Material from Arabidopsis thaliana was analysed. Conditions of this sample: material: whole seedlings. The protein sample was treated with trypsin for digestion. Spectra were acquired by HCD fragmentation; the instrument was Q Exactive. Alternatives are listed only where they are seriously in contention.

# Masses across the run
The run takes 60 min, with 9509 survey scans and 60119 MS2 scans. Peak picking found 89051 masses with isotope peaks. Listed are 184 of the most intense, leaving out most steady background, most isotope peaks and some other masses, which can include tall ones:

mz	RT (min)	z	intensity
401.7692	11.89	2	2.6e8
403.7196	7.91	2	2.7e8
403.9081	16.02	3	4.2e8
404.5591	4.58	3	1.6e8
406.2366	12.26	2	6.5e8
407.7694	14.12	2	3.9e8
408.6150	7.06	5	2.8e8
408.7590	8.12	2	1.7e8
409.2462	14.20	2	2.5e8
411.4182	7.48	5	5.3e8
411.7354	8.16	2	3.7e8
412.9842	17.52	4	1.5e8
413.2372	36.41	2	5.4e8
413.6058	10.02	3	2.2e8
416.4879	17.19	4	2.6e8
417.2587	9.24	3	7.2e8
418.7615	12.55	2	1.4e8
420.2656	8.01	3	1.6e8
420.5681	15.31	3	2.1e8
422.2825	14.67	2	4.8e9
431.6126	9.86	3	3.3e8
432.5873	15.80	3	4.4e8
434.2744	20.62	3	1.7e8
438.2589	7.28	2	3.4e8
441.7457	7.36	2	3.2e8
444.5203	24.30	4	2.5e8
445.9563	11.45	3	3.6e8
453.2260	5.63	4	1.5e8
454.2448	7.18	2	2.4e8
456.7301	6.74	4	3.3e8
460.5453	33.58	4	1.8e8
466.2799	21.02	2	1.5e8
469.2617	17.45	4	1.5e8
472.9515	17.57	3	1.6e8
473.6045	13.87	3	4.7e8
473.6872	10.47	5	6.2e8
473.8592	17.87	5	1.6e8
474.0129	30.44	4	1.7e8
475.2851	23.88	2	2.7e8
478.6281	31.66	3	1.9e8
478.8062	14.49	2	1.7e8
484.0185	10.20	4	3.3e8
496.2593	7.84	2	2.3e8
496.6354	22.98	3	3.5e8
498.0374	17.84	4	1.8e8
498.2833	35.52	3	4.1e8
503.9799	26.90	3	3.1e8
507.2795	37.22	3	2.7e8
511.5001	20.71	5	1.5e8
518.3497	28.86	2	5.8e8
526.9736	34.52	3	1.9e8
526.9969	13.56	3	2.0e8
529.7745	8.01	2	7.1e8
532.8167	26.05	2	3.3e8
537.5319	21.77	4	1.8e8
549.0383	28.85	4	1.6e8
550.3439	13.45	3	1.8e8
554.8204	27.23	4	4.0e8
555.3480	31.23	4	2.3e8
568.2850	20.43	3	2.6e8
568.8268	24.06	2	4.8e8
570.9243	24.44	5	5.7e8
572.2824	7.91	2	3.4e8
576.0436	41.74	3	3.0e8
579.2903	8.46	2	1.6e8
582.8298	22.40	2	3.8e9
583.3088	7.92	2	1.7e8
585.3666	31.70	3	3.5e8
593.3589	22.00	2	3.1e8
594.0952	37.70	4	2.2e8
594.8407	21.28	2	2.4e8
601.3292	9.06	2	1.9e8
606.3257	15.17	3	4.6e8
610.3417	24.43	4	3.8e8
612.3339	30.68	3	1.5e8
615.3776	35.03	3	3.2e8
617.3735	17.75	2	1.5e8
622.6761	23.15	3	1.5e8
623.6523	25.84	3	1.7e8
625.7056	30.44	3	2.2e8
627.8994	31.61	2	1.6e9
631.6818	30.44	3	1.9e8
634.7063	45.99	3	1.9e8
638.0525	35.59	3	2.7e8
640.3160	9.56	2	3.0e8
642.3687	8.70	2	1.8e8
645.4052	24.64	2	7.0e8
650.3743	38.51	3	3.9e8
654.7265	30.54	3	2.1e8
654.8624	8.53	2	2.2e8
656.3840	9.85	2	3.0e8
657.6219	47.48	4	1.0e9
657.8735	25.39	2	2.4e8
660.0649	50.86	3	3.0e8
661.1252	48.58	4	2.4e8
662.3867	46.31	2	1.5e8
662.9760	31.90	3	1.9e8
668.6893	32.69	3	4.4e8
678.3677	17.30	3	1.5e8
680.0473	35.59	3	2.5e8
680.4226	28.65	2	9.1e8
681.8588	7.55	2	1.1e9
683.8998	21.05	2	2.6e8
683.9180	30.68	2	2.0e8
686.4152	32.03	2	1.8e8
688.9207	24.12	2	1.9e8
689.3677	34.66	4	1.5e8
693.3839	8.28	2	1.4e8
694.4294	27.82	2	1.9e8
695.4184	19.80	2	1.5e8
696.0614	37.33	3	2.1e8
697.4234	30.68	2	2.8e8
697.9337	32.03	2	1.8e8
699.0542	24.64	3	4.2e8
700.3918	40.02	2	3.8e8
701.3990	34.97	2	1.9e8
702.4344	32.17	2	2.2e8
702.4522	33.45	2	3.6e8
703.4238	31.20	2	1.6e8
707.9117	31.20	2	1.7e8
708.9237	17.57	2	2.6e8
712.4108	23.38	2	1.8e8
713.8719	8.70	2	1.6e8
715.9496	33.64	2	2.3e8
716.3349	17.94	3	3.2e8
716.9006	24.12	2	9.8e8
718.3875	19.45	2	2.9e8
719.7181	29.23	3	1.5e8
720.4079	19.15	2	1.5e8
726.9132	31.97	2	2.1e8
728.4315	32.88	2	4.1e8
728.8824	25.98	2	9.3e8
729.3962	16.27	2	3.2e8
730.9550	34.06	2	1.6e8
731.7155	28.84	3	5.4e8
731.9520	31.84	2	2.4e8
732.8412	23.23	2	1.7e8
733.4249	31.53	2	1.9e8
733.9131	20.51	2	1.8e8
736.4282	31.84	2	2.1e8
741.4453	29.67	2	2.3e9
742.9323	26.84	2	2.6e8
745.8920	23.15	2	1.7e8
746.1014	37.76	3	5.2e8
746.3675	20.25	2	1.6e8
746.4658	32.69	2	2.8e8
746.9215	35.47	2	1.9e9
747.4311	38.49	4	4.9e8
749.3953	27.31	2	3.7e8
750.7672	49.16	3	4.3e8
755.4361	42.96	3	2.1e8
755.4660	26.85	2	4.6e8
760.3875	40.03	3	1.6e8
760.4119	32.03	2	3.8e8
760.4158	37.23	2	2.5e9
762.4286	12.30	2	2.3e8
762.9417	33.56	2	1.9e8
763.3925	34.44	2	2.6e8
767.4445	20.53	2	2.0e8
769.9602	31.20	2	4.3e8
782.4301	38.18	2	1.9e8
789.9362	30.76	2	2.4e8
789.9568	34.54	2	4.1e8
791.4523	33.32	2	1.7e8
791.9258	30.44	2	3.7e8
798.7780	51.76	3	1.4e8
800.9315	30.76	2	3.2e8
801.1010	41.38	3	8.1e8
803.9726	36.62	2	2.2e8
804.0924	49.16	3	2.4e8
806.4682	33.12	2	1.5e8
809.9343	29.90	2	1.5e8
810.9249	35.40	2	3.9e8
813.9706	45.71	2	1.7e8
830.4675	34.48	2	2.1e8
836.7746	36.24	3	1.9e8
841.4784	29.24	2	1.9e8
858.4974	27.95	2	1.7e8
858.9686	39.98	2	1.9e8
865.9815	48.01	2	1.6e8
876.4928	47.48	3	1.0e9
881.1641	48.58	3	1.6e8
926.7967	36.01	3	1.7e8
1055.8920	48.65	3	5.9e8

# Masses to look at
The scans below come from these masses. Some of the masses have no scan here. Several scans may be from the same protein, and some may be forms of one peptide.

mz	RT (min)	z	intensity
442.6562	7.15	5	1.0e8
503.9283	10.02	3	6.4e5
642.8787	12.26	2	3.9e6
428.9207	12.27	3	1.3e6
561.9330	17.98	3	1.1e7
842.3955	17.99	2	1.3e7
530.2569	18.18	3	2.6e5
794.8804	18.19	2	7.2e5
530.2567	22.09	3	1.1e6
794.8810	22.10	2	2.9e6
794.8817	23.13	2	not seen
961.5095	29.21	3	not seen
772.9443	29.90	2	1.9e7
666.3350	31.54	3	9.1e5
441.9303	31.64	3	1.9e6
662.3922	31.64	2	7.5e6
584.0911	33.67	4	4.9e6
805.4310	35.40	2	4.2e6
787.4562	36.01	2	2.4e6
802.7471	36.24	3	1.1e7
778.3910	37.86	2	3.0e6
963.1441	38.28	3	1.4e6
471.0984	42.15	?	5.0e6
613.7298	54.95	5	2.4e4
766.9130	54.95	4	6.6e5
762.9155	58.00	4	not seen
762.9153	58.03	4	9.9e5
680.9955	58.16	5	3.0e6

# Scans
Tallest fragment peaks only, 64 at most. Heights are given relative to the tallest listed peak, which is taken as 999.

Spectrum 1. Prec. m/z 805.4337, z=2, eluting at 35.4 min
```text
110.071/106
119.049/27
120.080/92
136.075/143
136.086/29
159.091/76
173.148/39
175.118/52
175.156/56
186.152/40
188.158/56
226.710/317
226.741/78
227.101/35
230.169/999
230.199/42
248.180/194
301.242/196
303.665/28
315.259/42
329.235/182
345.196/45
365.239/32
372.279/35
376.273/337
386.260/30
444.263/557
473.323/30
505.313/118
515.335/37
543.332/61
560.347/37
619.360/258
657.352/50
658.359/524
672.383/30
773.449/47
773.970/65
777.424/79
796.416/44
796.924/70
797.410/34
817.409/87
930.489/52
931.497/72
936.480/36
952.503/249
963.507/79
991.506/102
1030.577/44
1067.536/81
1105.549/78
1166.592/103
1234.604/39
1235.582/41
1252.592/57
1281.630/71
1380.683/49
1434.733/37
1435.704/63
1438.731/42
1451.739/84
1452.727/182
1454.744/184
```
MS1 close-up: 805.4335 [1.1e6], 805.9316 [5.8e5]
Peptide call: [+229.1629]-VDVDFWNEK[+229.1629] (prob. 99%)
Peak assignments: 120.080 is immonium F, 159.091 is immonium W, 230.169 is cleaved tag, 301.242 is a1, 329.235 is b1, 376.273 is y1, 444.263 is b2, 505.313 is y2, 515.335 is a3, 543.332 is b3, 619.360 is y3, 658.359 is b4, 796.416 is precursor-H2O++, 796.924 is precursor-NH3++, 952.503 is y5, 963.507 is a6, 991.506 is b6, 1067.536 is y6, 1105.549 is b7, 1166.592 is y7, 1234.604 is b8, 1281.630 is y8

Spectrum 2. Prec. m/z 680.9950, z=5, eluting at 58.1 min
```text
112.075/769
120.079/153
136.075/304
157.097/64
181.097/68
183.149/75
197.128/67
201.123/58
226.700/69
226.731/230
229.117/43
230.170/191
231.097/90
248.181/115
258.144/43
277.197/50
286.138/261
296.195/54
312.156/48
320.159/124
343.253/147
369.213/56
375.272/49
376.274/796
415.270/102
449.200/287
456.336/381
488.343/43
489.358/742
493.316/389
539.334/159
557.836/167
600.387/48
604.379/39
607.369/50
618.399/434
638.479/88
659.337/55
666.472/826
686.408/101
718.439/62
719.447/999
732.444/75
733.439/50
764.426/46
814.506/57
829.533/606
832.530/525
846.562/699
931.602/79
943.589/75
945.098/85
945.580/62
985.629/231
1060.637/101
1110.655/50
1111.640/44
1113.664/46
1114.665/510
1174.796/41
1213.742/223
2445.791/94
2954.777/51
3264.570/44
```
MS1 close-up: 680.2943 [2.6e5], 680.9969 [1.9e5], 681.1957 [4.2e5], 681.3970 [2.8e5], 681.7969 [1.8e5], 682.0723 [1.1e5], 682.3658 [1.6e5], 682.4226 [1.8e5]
Peptide call: unknown

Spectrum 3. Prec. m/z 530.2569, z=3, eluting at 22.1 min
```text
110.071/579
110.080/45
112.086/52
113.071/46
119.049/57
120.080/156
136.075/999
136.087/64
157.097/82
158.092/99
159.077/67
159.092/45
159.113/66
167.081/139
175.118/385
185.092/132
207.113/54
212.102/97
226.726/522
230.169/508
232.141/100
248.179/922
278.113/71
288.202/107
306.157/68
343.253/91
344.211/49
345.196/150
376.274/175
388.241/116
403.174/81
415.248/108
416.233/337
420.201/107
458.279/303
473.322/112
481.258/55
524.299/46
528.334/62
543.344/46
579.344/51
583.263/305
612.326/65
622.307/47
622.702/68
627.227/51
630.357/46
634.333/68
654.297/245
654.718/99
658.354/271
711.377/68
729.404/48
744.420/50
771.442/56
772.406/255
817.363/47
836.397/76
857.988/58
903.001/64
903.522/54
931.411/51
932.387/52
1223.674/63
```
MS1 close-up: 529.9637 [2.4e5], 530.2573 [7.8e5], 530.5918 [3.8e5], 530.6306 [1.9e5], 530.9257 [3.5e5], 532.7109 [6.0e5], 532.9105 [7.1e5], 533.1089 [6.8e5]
Peptide call: [+229.1629]-N[+0.9840]ALENYAYNMR (prob. 90%)
Peak assignments: 112.086 is immonium R-NH3, 136.075 is immonium Y, 158.092 is y1-NH3, 175.118 is y1, 230.169 is cleaved tag, 306.157 is y2, 345.196 is b1, 388.241 is a2, 403.174 is y3-NH3, 416.233 is b2, 420.201 is y3, 583.263 is y4, 630.357 is a4, 654.297 is y5, 658.354 is b4, 772.406 is b5, 817.363 is y6, 931.411 is y7

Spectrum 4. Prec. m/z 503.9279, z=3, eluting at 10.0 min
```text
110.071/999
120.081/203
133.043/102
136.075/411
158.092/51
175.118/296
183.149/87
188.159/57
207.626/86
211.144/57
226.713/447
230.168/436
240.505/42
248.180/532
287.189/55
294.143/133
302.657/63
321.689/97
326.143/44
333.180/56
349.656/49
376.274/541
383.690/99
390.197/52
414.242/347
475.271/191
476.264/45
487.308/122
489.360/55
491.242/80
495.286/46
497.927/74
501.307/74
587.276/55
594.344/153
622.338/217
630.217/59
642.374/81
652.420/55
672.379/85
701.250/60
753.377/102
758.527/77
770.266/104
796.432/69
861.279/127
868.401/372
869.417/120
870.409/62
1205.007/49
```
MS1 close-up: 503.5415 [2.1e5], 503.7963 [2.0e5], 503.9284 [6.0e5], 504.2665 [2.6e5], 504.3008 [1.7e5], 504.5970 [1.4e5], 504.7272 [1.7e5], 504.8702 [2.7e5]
Peptide call: [+229.1629]-GSTFMDHEK[+229.1629] (prob. 99%)
Peak assignments: 110.071 is immonium H, 120.081 is immonium F, 230.168 is cleaved tag, 287.189 is b1, 321.689 is y3++, 376.274 is y1, 475.271 is b3, 487.308 is y2-H2O, 497.927 is precursor-H2O+++, 594.344 is a4, 622.338 is b4, 642.374 is y3, 753.377 is b5, 868.401 is b6, 869.417 is b6 M+1, 870.409 is b6 M+2

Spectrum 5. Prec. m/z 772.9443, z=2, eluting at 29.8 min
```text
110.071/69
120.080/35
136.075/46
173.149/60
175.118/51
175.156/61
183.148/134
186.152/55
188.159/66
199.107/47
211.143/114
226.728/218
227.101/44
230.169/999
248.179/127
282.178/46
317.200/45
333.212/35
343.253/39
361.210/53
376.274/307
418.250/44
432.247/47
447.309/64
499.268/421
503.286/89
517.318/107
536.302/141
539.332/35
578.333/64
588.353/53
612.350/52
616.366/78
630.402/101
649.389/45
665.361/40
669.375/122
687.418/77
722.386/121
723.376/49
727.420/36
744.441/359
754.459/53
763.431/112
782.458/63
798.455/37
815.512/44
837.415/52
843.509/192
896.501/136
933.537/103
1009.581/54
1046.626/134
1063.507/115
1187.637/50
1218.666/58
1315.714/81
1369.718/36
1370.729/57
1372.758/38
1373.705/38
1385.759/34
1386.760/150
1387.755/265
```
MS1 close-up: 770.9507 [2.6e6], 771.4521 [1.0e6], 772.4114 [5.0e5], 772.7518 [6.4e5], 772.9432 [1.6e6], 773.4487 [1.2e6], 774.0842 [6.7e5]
Peptide call: [+229.1629]-PGDLGLNIC[+57.0215]K[+229.1629] (prob. 99%)
Peak assignments: 230.169 is cleaved tag, 376.274 is y1, 499.268 is b3, 536.302 is y2, 612.350 is b4, 649.389 is y3, 669.375 is b5, 754.459 is a6, 763.431 is y4, 782.458 is b6, 896.501 is b7, 933.537 is y6, 1009.581 is b8, 1046.626 is y7, 1218.666 is y9

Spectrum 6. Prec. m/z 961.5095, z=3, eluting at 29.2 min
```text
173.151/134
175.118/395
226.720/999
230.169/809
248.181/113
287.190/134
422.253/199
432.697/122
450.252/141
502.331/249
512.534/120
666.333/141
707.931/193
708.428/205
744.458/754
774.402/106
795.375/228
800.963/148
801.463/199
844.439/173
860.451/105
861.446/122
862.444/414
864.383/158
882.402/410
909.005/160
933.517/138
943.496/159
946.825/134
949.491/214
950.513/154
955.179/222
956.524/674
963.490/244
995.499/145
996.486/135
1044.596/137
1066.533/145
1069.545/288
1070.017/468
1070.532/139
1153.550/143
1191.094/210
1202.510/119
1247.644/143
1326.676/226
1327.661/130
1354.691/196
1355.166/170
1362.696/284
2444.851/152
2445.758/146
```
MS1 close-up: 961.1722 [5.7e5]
Peptide call: [+229.1629]-GYSEESLASQGETK[+229.1629]PDLEIITR selected as M+1 (prob. 95%)
Peak assignments: 175.118 is y1, 230.169 is cleaved tag, 287.190 is b1, 422.253 is a2, 450.252 is b2, 502.331 is y4, 666.333 is b4, 707.931 is y10++, 708.428 is y10++ M+1, 744.458 is y6, 795.375 is b5, 800.963 is y12++, 801.463 is y12++ M+1, 864.383 is b6-H2O, 882.402 is b6, 955.179 is precursor-H2O+++, 956.524 is y8, 963.490 is b14++, 995.499 is b7, 996.486 is b7 M+1, 1066.533 is b8, 1069.545 is b16++, 1153.550 is b9

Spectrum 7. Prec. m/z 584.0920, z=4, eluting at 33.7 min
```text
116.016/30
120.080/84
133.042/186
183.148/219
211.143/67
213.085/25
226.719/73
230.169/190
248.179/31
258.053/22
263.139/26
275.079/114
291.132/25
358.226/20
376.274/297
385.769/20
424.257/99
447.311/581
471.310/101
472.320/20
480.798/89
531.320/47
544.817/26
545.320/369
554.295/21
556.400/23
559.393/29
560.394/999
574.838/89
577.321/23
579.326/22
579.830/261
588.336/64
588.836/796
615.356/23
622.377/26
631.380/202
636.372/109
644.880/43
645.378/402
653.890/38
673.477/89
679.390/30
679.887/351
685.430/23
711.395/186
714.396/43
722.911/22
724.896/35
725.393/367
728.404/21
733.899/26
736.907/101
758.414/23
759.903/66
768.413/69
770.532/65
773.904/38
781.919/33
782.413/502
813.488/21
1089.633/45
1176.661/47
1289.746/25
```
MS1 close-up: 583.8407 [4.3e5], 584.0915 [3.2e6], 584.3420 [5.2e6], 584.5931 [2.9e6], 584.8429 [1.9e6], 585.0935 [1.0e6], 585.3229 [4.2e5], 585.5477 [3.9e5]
Peptide call: [+229.1629]-MK[+229.1629]ELESIC[+57.0215]NPIIAK[+229.1629] (prob. 99%)
Peak assignments: 133.042 is immonium C(cam), 183.148 is int. PI-CO, 211.143 is int. PI, 230.169 is cleaved tag, 275.079 is int. C[+57.0215]N, 376.274 is y1, 385.769 is y5++, 424.257 is b3++, 447.311 is y2, 480.798 is b4++, 545.320 is b5++, 560.394 is y3, 579.830 is precursor-NH3++++, 588.836 is b6++, 636.372 is b7-H2O++, 645.378 is b7++, 673.477 is y4, 725.393 is b8++, 770.532 is y5, 773.904 is b9-NH3++, 782.413 is b9++, 1089.633 is b5, 1176.661 is b6, 1289.746 is b7

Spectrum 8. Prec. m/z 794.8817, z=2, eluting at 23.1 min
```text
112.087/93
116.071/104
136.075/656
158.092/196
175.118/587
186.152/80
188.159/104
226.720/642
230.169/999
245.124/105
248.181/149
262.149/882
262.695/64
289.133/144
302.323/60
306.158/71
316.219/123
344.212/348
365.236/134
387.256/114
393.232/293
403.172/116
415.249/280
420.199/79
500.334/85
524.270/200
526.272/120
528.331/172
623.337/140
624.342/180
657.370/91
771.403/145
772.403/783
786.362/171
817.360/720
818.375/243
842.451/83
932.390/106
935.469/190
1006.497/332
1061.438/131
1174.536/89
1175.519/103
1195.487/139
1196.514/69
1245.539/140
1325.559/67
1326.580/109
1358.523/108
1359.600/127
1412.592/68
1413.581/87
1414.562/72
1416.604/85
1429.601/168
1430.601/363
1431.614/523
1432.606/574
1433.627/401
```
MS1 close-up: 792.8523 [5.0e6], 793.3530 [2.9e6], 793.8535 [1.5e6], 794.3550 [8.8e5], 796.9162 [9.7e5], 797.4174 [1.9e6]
The same neutral mass as scan 3, in a different charge state. A modification may sit on another residue here, which would move the fragments between the two sites. The peaks in common include that scan's b5, y1, y2, y3 and y6.
Peptide call: [+229.1629]-NALEN[+0.9840]YAYNMR (prob. 99%)
Peak assignments: 112.087 is immonium R-NH3, 136.075 is immonium Y, 158.092 is y1-NH3, 175.118 is y1, 230.169 is cleaved tag, 289.133 is y2-NH3, 306.158 is y2, 316.219 is a1, 344.212 is b1, 387.256 is a2, 403.172 is y3-NH3, 415.249 is b2, 420.199 is y3, 500.334 is a3, 528.331 is b3, 657.370 is b4, 772.403 is b5, 786.362 is precursor-NH3++, 817.360 is y6, 818.375 is y6 M+1, 932.390 is y7, 935.469 is b6, 1006.497 is b7, 1061.438 is y8, 1174.536 is y9, 1245.539 is y10

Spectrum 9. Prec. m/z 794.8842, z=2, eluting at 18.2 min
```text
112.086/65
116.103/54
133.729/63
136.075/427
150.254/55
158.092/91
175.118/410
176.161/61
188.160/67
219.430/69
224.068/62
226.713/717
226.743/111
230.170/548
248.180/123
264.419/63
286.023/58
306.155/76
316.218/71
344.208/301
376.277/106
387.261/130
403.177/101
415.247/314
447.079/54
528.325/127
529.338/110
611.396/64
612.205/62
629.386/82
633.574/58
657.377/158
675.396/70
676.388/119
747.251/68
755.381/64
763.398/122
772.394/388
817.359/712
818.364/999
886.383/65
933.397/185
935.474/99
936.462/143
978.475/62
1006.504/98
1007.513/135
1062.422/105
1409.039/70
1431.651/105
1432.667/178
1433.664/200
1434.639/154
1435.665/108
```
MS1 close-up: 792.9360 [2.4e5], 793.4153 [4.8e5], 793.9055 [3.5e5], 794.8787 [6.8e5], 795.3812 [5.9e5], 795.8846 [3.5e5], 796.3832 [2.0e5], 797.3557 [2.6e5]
Same neutral mass as scan 3, at another charge, but 4 min earlier. A modification may sit on another residue here, which would move the fragments between the two sites. Recurring here: that scan's b5, y1, y2 and y6.
Peptide call: [+229.1629]-NALEN[+0.9840]YAYNMR (prob. 99%)
Peak assignments: 112.086 is immonium R-NH3, 136.075 is immonium Y, 158.092 is y1-NH3, 175.118 is y1, 230.170 is cleaved tag, 306.155 is y2, 316.218 is a1, 344.208 is b1, 387.261 is a2, 403.177 is y3-NH3, 415.247 is b2, 528.325 is b3, 657.377 is b4, 755.381 is b5-NH3, 772.394 is b5, 817.359 is y6, 935.474 is b6, 1006.504 is b7

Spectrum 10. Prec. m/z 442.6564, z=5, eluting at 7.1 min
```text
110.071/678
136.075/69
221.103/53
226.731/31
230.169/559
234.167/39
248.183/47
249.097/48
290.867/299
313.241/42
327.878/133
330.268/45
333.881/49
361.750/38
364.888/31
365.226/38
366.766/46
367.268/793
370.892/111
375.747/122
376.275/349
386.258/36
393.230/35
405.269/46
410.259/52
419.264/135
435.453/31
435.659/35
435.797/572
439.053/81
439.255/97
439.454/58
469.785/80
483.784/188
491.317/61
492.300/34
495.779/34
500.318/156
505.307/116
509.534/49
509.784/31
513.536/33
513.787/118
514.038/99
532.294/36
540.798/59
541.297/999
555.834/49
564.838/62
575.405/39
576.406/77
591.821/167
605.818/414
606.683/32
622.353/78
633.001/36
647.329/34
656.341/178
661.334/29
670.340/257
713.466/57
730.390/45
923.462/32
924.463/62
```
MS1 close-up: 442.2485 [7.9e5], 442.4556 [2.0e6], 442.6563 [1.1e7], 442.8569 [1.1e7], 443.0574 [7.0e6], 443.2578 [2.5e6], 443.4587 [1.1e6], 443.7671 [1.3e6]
Peptide call: [+229.1629]-YK[+229.1629]SEDEEHK[+229.1629]K[+229.1629] (prob. 99%)
Peak assignments: 110.071 is immonium H, 136.075 is immonium Y, 230.169 is cleaved tag, 290.867 is y3+++, 333.881 is y4+++, 367.268 is y2++, 375.747 is b2++, 376.275 is y1, 393.230 is b1, 410.259 is b3-H2O++, 419.264 is b3++, 435.797 is y3++, 439.053 is precursor-H2O^5, 439.255 is precursor-NH3^5, 439.454 is precursor-NH3^5 M+1, 483.784 is b4++, 491.317 is y4-H2O++, 500.318 is y4++, 532.294 is b5-H2O++, 541.297 is b5++, 555.834 is y5-H2O++, 564.838 is y5++, 605.818 is b6++, 622.353 is y6++, 661.334 is b7-H2O++, 670.340 is b7++, 730.390 is y8++

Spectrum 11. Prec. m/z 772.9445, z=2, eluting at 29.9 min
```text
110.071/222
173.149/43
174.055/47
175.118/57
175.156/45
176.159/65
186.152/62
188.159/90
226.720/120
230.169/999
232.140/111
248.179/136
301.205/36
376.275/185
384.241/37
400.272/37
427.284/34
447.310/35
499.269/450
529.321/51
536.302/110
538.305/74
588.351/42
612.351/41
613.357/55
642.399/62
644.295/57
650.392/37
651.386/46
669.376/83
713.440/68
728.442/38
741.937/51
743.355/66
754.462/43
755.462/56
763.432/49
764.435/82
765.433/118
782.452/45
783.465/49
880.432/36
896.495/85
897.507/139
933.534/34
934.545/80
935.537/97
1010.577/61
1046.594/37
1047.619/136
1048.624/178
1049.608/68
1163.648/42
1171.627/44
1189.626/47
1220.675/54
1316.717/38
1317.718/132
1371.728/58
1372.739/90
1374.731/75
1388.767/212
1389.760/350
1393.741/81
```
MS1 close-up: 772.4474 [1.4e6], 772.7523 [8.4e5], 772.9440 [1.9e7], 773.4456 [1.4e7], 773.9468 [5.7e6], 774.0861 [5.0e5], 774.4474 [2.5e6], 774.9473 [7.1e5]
The same precursor as scan 5 and at about the same time. Recurring here: scan 5's b4, b5, b6, b7, y1, y2, y4 and y6.
Peptide call: [+229.1629]-PGDLGLNIC[+57.0215]K[+229.1629] (prob. 99%)
Peak assignments: 230.169 is cleaved tag, 376.275 is y1, 384.241 is b2, 499.269 is b3, 536.302 is y2, 612.351 is b4, 669.376 is b5, 754.462 is a6, 763.432 is y4, 764.435 is precursor-NH3++, 782.452 is b6, 896.495 is b7, 933.534 is y6

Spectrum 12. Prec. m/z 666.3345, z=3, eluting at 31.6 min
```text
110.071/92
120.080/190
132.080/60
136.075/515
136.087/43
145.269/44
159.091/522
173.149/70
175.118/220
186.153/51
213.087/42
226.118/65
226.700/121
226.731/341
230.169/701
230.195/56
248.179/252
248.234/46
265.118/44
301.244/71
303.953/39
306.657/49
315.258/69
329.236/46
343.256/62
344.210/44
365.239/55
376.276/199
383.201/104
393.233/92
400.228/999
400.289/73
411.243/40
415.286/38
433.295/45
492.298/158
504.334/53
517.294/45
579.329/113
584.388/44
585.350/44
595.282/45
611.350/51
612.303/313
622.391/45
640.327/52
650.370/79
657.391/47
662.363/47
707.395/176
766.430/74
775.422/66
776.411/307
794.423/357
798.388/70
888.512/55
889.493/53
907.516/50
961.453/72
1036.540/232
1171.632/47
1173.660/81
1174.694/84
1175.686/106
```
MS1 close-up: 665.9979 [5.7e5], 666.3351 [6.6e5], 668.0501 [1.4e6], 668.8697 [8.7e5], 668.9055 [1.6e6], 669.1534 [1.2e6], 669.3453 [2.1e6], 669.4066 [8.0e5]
Peptide call: [+229.1629]-YVSAGSIEYWPDPQR (prob. 99%)
Peak assignments: 136.075 is immonium Y, 159.091 is immonium W, 175.118 is y1, 213.087 is int. PD, 226.118 is int. PQ, 230.169 is cleaved tag, 306.657 is y5++, 365.239 is a1, 383.201 is y3-NH3, 393.233 is b1, 400.228 is y3, 492.298 is b2, 579.329 is b3, 595.282 is y5-NH3, 612.303 is y5, 650.370 is b4, 707.395 is b5, 766.430 is a6, 776.411 is b6-H2O, 794.423 is b6, 798.388 is y6, 889.493 is b7-H2O, 907.516 is b7, 961.453 is y7, 1036.540 is b8

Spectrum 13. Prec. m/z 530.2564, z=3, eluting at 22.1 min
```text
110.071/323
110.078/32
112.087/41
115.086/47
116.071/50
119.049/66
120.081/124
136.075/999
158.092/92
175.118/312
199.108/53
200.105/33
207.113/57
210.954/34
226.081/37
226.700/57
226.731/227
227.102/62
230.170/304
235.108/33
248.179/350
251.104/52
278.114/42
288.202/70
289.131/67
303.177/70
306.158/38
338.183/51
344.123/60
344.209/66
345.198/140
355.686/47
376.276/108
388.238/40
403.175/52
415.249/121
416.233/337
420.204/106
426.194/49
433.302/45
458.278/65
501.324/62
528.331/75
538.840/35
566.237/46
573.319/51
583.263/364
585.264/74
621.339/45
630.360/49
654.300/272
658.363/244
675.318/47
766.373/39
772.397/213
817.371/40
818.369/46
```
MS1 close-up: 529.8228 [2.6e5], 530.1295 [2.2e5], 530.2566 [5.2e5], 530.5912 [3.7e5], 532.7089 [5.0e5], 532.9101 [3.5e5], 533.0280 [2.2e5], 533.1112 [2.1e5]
Same neutral mass as scan 8, in a different charge state. A modification may sit on another residue here, which would move the fragments between the two sites. Shared peaks include scan 8's b5, y1, y2, y3 and y6.
Peptide call: [+229.1629]-N[+0.9840]ALENYAYNMR (prob. 70%); [+229.1629]-NALEN[+0.9840]YAYNMR (prob. 20%)
Localization is not certain.
Peak assignments for the first candidate: 112.087 is immonium R-NH3, 136.075 is immonium Y, 158.092 is y1-NH3, 175.118 is y1, 207.113 is int. YA-CO, 230.170 is cleaved tag, 235.108 is int. YA, 278.114 is int. NY, 289.131 is y2-NH3, 306.158 is y2, 345.198 is b1, 388.238 is a2, 403.175 is y3-NH3, 416.233 is b2, 420.204 is y3, 501.324 is a3, 566.237 is y4-NH3, 583.263 is y4, 630.360 is a4, 654.300 is y5, 658.363 is b4, 772.397 is b5, 817.371 is y6

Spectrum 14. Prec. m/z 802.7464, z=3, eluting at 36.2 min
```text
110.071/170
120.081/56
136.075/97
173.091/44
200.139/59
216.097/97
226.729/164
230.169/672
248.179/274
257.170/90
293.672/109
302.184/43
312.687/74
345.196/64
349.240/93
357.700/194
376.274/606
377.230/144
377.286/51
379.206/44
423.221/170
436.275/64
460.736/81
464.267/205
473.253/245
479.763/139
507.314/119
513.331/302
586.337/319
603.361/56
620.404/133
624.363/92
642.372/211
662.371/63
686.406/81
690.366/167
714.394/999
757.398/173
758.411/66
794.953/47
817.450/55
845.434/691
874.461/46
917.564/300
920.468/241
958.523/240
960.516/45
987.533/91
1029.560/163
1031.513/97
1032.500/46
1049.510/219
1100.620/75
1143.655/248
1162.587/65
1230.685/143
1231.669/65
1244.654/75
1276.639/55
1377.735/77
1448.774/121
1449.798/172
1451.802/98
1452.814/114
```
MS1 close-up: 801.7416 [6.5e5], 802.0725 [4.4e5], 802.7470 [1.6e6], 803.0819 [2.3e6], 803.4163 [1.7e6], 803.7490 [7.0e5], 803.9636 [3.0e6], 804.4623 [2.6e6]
Peptide call: [+229.1629]-DGALQMLATNIEYDEHK[+229.1629] (prob. 99%)
Peak assignments: 110.071 is immonium H, 136.075 is immonium Y, 173.091 is int. AT, 216.097 is int. TN, 230.169 is cleaved tag, 257.170 is y2++, 312.687 is y3-H2O++, 345.196 is b1, 376.274 is y1, 379.206 is y4++, 460.736 is y5++, 473.253 is b3, 513.331 is y2, 586.337 is b4, 624.363 is y3-H2O, 642.372 is y3, 686.406 is a5, 714.394 is b5, 757.398 is y4, 758.411 is y4 M+1, 817.450 is a6, 845.434 is b6, 920.468 is y5, 958.523 is b7, 1029.560 is b8, 1031.513 is y16++, 1032.500 is y6-NH3, 1049.510 is y6, 1162.587 is y7, 1244.654 is b10, 1276.639 is y8

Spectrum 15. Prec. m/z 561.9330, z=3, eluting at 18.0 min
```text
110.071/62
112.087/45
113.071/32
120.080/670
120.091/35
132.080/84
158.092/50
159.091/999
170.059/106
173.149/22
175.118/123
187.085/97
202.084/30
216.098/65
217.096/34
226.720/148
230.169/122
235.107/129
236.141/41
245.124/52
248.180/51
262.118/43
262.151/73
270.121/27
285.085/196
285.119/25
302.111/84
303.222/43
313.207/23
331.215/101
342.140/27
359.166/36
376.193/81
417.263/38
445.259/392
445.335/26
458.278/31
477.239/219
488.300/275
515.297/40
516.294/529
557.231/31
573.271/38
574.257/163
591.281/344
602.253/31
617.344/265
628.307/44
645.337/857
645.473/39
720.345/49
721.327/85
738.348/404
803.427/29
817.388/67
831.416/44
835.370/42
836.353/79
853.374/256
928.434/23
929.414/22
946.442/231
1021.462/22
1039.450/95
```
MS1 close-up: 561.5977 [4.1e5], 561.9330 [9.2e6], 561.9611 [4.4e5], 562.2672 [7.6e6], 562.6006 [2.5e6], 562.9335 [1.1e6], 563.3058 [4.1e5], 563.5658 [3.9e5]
Peptide call: [+229.1629]-TNAEWDFNTNSR (prob. 99%)
Peak assignments: 112.087 is immonium R-NH3, 120.080 is immonium F, 158.092 is y1-NH3, 159.091 is immonium W, 175.118 is y1, 202.084 is int. NS, 216.098 is int. NT, 230.169 is cleaved tag, 245.124 is y2-NH3, 262.118 is int. FN, 262.151 is y2, 302.111 is int. WD, 303.222 is a1, 331.215 is b1, 359.166 is y3-NH3, 376.193 is y3, 417.263 is a2, 445.259 is b2, 477.239 is y4, 488.300 is a3, 516.294 is b3, 573.271 is y5-H2O, 574.257 is y5-NH3, 591.281 is y5, 617.344 is a4, 628.307 is b4-NH3, 645.337 is b4, 720.345 is y6-H2O, 721.327 is y6-NH3, 738.348 is y6, 803.427 is a5, 831.416 is b5, 835.370 is y7-H2O, 836.353 is y7-NH3, 853.374 is y7, 928.434 is b6-H2O, 929.414 is b6-NH3, 946.442 is b6, 1039.450 is y8

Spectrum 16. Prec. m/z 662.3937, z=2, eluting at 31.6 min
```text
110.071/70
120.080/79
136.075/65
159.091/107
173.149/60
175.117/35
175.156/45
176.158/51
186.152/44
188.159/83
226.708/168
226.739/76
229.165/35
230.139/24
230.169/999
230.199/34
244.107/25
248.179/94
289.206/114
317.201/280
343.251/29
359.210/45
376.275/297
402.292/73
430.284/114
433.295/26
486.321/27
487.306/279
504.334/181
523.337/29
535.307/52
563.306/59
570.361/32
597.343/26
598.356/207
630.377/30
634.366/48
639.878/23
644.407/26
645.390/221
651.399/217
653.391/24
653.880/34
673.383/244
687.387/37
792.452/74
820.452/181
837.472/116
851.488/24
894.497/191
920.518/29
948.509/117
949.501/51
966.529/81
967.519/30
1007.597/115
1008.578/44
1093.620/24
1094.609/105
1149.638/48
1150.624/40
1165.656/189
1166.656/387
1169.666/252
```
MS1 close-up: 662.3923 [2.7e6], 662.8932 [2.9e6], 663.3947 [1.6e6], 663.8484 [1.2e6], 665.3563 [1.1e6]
Peptide call: [+229.1629]-SLGWFQK[+229.1629] (prob. 99%)
Peak assignments: 120.080 is immonium F, 159.091 is immonium W, 230.169 is cleaved tag, 244.107 is int. GW, 289.206 is a1, 317.201 is b1, 376.275 is y1, 402.292 is a2, 430.284 is b2, 486.321 is y2-H2O, 487.306 is b3, 504.334 is y2, 634.366 is y3-NH3, 645.390 is a4, 651.399 is y3, 653.391 is precursor-H2O++, 653.880 is precursor-NH3++, 673.383 is b4, 792.452 is a5, 820.452 is b5, 837.472 is y4, 894.497 is y5, 920.518 is a6, 948.509 is b6, 949.501 is b6 M+1

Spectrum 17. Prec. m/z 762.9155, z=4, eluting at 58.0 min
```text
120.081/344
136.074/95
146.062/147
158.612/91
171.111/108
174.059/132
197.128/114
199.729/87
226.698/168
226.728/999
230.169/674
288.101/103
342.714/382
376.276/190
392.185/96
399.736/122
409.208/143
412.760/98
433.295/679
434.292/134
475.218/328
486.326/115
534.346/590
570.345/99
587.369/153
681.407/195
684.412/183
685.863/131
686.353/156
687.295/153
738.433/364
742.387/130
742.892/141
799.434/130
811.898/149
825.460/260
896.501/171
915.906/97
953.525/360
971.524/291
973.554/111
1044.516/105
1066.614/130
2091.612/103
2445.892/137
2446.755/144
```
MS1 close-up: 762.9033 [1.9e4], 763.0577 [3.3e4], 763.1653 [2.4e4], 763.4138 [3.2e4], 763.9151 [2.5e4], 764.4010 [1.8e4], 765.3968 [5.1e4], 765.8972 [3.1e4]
Peptide call: [+42.0106]-MNPTQK[+229.1629]PDPVYDIVILGASGFTGK[+229.1629] (prob. 99%)
Peak assignments: 120.081 is immonium F, 136.074 is immonium Y, 146.062 is a1, 171.111 is int. LG, 174.059 is b1, 197.128 is int. PV, 230.169 is cleaved tag, 288.101 is b2, 376.276 is y1, 392.185 is int. YDI, 409.208 is int. PDPV, 433.295 is y2, 434.292 is y2 M+1, 475.218 is int. DPVY, 486.326 is int. QK[+229.1629], 534.346 is y3, 570.345 is int. K[+229.1629]PD, 587.369 is int. TQK[+229.1629], 681.407 is y4, 687.295 is int. PDPVYD, 738.433 is y5, 825.460 is y6, 896.501 is y7, 953.525 is y8, 971.524 is b6, 1066.614 is y9

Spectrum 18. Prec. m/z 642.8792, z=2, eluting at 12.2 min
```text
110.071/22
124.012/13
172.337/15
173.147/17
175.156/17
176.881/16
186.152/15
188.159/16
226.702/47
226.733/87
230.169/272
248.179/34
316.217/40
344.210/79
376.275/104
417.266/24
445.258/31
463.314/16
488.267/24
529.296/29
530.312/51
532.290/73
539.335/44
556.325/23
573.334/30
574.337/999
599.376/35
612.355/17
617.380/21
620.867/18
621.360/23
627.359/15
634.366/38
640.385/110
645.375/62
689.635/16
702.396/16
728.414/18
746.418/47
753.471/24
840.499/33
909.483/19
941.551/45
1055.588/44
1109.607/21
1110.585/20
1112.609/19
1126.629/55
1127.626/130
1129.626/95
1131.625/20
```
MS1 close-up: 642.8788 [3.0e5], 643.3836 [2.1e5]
Peptide call: [+229.1629]-NTSITYK[+229.1629] (prob. 99%)
Peak assignments: 230.169 is cleaved tag, 316.217 is a1, 344.210 is b1, 376.275 is y1, 417.266 is a2, 445.258 is b2, 532.290 is b3, 539.335 is y2, 617.380 is a4, 627.359 is b4-H2O, 634.366 is precursor-NH3++, 640.385 is y3, 645.375 is b4, 728.414 is b5-H2O, 746.418 is b5, 753.471 is y4, 840.499 is y5, 909.483 is b6, 941.551 is y6

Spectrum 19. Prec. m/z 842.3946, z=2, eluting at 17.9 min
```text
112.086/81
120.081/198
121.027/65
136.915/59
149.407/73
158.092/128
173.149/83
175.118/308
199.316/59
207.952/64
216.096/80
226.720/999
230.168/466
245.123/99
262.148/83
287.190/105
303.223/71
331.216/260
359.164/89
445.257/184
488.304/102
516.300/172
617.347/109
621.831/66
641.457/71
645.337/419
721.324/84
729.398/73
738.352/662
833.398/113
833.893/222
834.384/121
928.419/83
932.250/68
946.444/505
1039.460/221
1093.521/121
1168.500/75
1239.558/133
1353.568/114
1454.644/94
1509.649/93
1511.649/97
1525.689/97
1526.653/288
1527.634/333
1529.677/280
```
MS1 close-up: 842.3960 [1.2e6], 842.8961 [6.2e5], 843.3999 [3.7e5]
Same neutral mass as scan 15, at another charge and at about the same time. The peaks in common include scan 15's b2, b3, b4, b6, y1, y2, y6 and y8.
Peptide call: [+229.1629]-TNAEWDFNTNSR (prob. 99%)
Peak assignments: 112.086 is immonium R-NH3, 120.081 is immonium F, 158.092 is y1-NH3, 175.118 is y1, 216.096 is int. NT, 230.168 is cleaved tag, 245.123 is y2-NH3, 262.148 is y2, 303.223 is a1, 331.216 is b1, 359.164 is y3-NH3, 445.257 is b2, 488.304 is a3, 516.300 is b3, 617.347 is a4, 645.337 is b4, 721.324 is y6-NH3, 738.352 is y6, 833.398 is precursor-H2O++, 833.893 is precursor-NH3++, 834.384 is precursor-NH3++ M+1, 928.419 is b6-H2O, 946.444 is b6, 1039.460 is y8, 1093.521 is b7, 1168.500 is y9, 1239.558 is y10, 1353.568 is y11, 1509.649 is b11

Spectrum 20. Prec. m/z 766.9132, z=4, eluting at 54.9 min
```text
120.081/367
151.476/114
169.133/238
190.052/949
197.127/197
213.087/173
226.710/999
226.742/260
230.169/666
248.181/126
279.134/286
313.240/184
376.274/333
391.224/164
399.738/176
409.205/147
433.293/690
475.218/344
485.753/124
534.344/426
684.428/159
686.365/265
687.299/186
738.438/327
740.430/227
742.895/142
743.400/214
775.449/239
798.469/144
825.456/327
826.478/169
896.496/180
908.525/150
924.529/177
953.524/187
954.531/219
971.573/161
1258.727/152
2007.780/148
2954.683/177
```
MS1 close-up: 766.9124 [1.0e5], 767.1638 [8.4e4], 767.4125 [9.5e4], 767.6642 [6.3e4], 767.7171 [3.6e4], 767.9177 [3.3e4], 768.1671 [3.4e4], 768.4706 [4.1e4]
Compared with scan 17, the neutral mass is about 15.99 Da heavier. Recurring here: that scan's y1, y2, y3, y5, y6, y7 and y8. Shifted by that mass: that scan's b1 to 190.052.
Peptide call: [+42.0106]-M[+15.9949]NPTQK[+229.1629]PDPVYDIVILGASGFTGK[+229.1629] (prob. 90%)
Peak assignments: 120.081 is immonium F, 190.052 is b1, 230.169 is cleaved tag, 376.274 is y1, 409.205 is int. PDPV, 433.293 is y2, 475.218 is int. DPVY, 485.753 is b6-NH3++, 534.344 is y3, 684.428 is int. PTQK[+229.1629], 687.299 is int. PDPVYD, 738.438 is y5, 825.456 is y6, 826.478 is y14-H2O++, 896.496 is y7, 924.529 is y16-H2O++, 953.524 is y8, 954.531 is y8 M+1

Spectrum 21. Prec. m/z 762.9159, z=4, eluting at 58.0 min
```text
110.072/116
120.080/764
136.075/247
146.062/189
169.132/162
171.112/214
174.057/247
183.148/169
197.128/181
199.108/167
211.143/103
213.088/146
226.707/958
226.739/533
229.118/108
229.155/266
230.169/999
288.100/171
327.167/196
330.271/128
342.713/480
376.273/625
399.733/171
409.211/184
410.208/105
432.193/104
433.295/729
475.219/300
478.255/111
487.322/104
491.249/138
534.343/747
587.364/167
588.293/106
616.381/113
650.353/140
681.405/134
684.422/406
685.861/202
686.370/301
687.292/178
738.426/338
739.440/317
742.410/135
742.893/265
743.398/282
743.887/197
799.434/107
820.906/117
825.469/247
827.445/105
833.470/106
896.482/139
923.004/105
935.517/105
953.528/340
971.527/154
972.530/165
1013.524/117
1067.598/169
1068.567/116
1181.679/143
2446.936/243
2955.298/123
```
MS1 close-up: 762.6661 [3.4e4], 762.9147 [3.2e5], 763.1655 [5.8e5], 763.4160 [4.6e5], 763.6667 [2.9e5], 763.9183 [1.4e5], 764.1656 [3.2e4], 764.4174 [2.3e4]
Same precursor as scan 17 and at about the same time. Recurring here: scan 17's y1, y2, y3, y4, y5, y6, y7 and y8.
Peptide call: [+42.0106]-MNPTQK[+229.1629]PDPVYDIVILGASGFTGK[+229.1629] (prob. 99%)
Peak assignments: 120.080 is immonium F, 136.075 is immonium Y, 146.062 is a1, 174.057 is b1, 230.169 is cleaved tag, 288.100 is b2, 327.167 is int. PTQ, 376.273 is y1, 409.211 is int. PDPV, 410.208 is int. PDPV M+1, 433.295 is y2, 475.219 is int. DPVY, 491.249 is int. VYDI, 534.343 is y3, 587.364 is int. TQK[+229.1629], 588.293 is int. PVYDI, 681.405 is y4, 684.422 is int. PTQK[+229.1629], 687.292 is int. PDPVYD, 738.426 is y5, 739.440 is y5 M+1, 820.906 is b12-NH3++, 825.469 is y6, 896.482 is y7, 935.517 is b14++, 953.528 is y8, 971.527 is b6, 972.530 is b6 M+1, 1068.567 is b7

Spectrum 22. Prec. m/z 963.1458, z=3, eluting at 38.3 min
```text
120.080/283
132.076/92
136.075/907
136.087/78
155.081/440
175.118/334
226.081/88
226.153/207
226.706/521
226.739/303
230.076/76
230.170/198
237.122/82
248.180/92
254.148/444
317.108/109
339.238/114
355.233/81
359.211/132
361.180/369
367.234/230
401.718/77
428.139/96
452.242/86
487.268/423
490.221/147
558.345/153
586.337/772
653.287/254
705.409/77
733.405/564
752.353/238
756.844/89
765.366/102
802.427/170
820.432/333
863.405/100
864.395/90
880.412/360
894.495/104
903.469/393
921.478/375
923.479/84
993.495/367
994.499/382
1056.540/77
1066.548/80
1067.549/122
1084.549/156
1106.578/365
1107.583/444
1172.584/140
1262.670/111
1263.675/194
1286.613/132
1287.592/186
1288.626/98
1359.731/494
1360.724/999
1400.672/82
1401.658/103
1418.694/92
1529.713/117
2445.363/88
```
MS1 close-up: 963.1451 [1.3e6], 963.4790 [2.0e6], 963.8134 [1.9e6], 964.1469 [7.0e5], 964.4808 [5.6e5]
Peptide call: [+229.1629]-EQVFSTYSDNQPGVLIQVYEGER (prob. 99%)
Peak assignments: 120.080 is immonium F, 136.075 is immonium Y, 155.081 is int. PG, 175.118 is y1, 230.076 is int. DN, 230.170 is cleaved tag, 254.148 is int. PGV, 317.108 is int. SDN, 355.233 is int. LIQ, 359.211 is b1, 361.180 is y3, 367.234 is int. PGVL, 487.268 is b2, 490.221 is y4, 558.345 is a3, 586.337 is b3, 653.287 is y5, 705.409 is a4, 733.405 is b4, 752.353 is y6, 802.427 is b5-H2O, 820.432 is b5, 880.412 is y7, 903.469 is b6-H2O, 921.478 is b6, 993.495 is y8, 994.499 is y8 M+1, 1056.540 is a7, 1066.548 is b7-H2O, 1084.549 is b7, 1106.578 is y9, 1107.583 is y9 M+1, 1262.670 is y11, 1286.613 is b9, 1359.731 is y12

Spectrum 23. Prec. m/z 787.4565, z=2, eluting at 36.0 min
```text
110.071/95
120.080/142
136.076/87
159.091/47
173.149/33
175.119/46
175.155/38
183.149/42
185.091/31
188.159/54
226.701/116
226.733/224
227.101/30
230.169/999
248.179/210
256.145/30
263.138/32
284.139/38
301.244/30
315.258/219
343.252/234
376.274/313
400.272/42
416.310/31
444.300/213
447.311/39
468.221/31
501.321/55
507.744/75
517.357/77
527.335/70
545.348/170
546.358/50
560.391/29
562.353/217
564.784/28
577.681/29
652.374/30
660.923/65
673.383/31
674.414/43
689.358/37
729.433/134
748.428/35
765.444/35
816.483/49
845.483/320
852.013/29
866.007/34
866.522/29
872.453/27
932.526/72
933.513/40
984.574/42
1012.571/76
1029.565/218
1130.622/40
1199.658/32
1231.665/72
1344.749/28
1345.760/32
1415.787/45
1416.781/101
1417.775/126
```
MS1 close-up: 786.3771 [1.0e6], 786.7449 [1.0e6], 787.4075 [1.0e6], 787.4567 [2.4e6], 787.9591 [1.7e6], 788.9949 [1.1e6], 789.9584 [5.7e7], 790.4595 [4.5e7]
Peptide call: [+229.1629]-ITTPSPWWK[+229.1629] (prob. 99%)
Peak assignments: 159.091 is immonium W, 185.091 is int. PS, 230.169 is cleaved tag, 256.145 is int. PW-CO, 284.139 is int. PW, 315.258 is a1, 343.252 is b1, 376.274 is y1, 416.310 is a2, 444.300 is b2, 468.221 is int. PSPW, 517.357 is a3, 527.335 is b3-H2O, 545.348 is b3, 546.358 is b3 M+1, 562.353 is y2, 729.433 is b5, 748.428 is y3, 845.483 is y4, 932.526 is y5, 984.574 is a7, 1012.571 is b7, 1029.565 is y6, 1130.622 is y7, 1231.665 is y8

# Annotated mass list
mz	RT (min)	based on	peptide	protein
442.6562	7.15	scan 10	[+229.1629]-YK[+229.1629]SEDEEHK[+229.1629]K[+229.1629]	HSP70-1 (or a close relative)
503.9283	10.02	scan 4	[+229.1629]-GSTFMDHEK[+229.1629]	Haloacid dehalogenase-like hydrolase (HAD) superfamily protein (F4J511)
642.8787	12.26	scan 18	[+229.1629]-NTSITYK[+229.1629]	SVR3
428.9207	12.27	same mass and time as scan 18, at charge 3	[+229.1629]-NTSITYK[+229.1629]	SVR3
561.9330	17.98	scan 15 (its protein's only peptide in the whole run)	[+229.1629]-TNAEWDFNTNSR	CARA (rests on one peptide)
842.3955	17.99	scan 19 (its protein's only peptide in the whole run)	[+229.1629]-TNAEWDFNTNSR	CARA (rests on one peptide)
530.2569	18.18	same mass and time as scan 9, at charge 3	[+229.1629]-NALEN[+0.9840]YAYNMR	HSP70-1 (or a close relative)
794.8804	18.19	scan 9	[+229.1629]-NALEN[+0.9840]YAYNMR	HSP70-1 (or a close relative)
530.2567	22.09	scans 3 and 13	[+229.1629]-N[+0.9840]ALENYAYNMR	HSP70-1 (or a close relative)
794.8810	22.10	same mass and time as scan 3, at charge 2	[+229.1629]-N[+0.9840]ALENYAYNMR	HSP70-1 (or a close relative)
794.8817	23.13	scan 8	[+229.1629]-NALEN[+0.9840]YAYNMR	HSP70-1 (or a close relative)
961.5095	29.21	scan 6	[+229.1629]-GYSEESLASQGETK[+229.1629]PDLEIITR selected as M+1	Saccharopine dehydrogenase NADP binding domain-containing protein (A0A5S9Y997)
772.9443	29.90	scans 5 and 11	[+229.1629]-PGDLGLNIC[+57.0215]K[+229.1629]	SVR3
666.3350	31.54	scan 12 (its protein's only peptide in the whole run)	[+229.1629]-YVSAGSIEYWPDPQR	VTE3 (rests on one peptide)
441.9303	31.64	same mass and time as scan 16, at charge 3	[+229.1629]-SLGWFQK[+229.1629]	Saccharopine dehydrogenase NADP binding domain-containing protein (A0A5S9Y997)
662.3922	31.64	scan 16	[+229.1629]-SLGWFQK[+229.1629]	Saccharopine dehydrogenase NADP binding domain-containing protein (A0A5S9Y997)
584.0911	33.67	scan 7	[+229.1629]-MK[+229.1629]ELESIC[+57.0215]NPIIAK[+229.1629]	HSP70-1 (or a close relative)
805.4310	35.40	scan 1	[+229.1629]-VDVDFWNEK[+229.1629]	Haloacid dehalogenase-like hydrolase (HAD) superfamily protein (F4J511)
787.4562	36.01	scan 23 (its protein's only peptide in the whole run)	[+229.1629]-ITTPSPWWK[+229.1629]	At2g28450 (rests on one peptide)
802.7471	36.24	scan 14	[+229.1629]-DGALQMLATNIEYDEHK[+229.1629]	SVR3
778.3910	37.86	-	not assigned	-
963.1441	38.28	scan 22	[+229.1629]-EQVFSTYSDNQPGVLIQVYEGER	HSP70-1 (or a close relative)
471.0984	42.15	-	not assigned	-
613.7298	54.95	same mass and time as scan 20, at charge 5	[+42.0106]-M[+15.9949]NPTQK[+229.1629]PDPVYDIVILGASGFTGK[+229.1629]	Saccharopine dehydrogenase NADP binding domain-containing protein (A0A5S9Y997)
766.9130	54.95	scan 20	[+42.0106]-M[+15.9949]NPTQK[+229.1629]PDPVYDIVILGASGFTGK[+229.1629]	Saccharopine dehydrogenase NADP binding domain-containing protein (A0A5S9Y997)
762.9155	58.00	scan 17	[+42.0106]-MNPTQK[+229.1629]PDPVYDIVILGASGFTGK[+229.1629]	Saccharopine dehydrogenase NADP binding domain-containing protein (A0A5S9Y997)
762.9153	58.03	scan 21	[+42.0106]-MNPTQK[+229.1629]PDPVYDIVILGASGFTGK[+229.1629]	Saccharopine dehydrogenase NADP binding domain-containing protein (A0A5S9Y997)
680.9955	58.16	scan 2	not assigned	-

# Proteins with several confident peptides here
- Scans 1 and 4: 2 peptides of Haloacid dehalogenase-like hydrolase (HAD) superfamily protein (At3g10970, F4J511). These scans cover residues 96-104 and 339-347 of its 365 residues.
- Scans 3, 7, 8, 9, 10, 13 and 22: 4 peptides of Heat shock 70 kDa protein 1 (HSP70-1, P22953). These scans cover residues 431-453, 531-540, 546-556 and 602-615 of its 651 residues. Each could also come from a close relative.
- Scans 5, 11, 14 and 18: 3 peptides of Putative elongation factor TypA-like SVR3, chloroplastic (SVR3, F4K410). These scans cover residues 137-143, 279-295 and 607-616 of its 675 residues.
- Scans 6, 16, 17, 20 and 21: 3 peptides of Saccharopine dehydrogenase NADP binding domain-containing protein (C24_LOCUS23926, A0A5S9Y997). These scans cover residues 1-24, 338-344 and 365-386 of its 453 residues.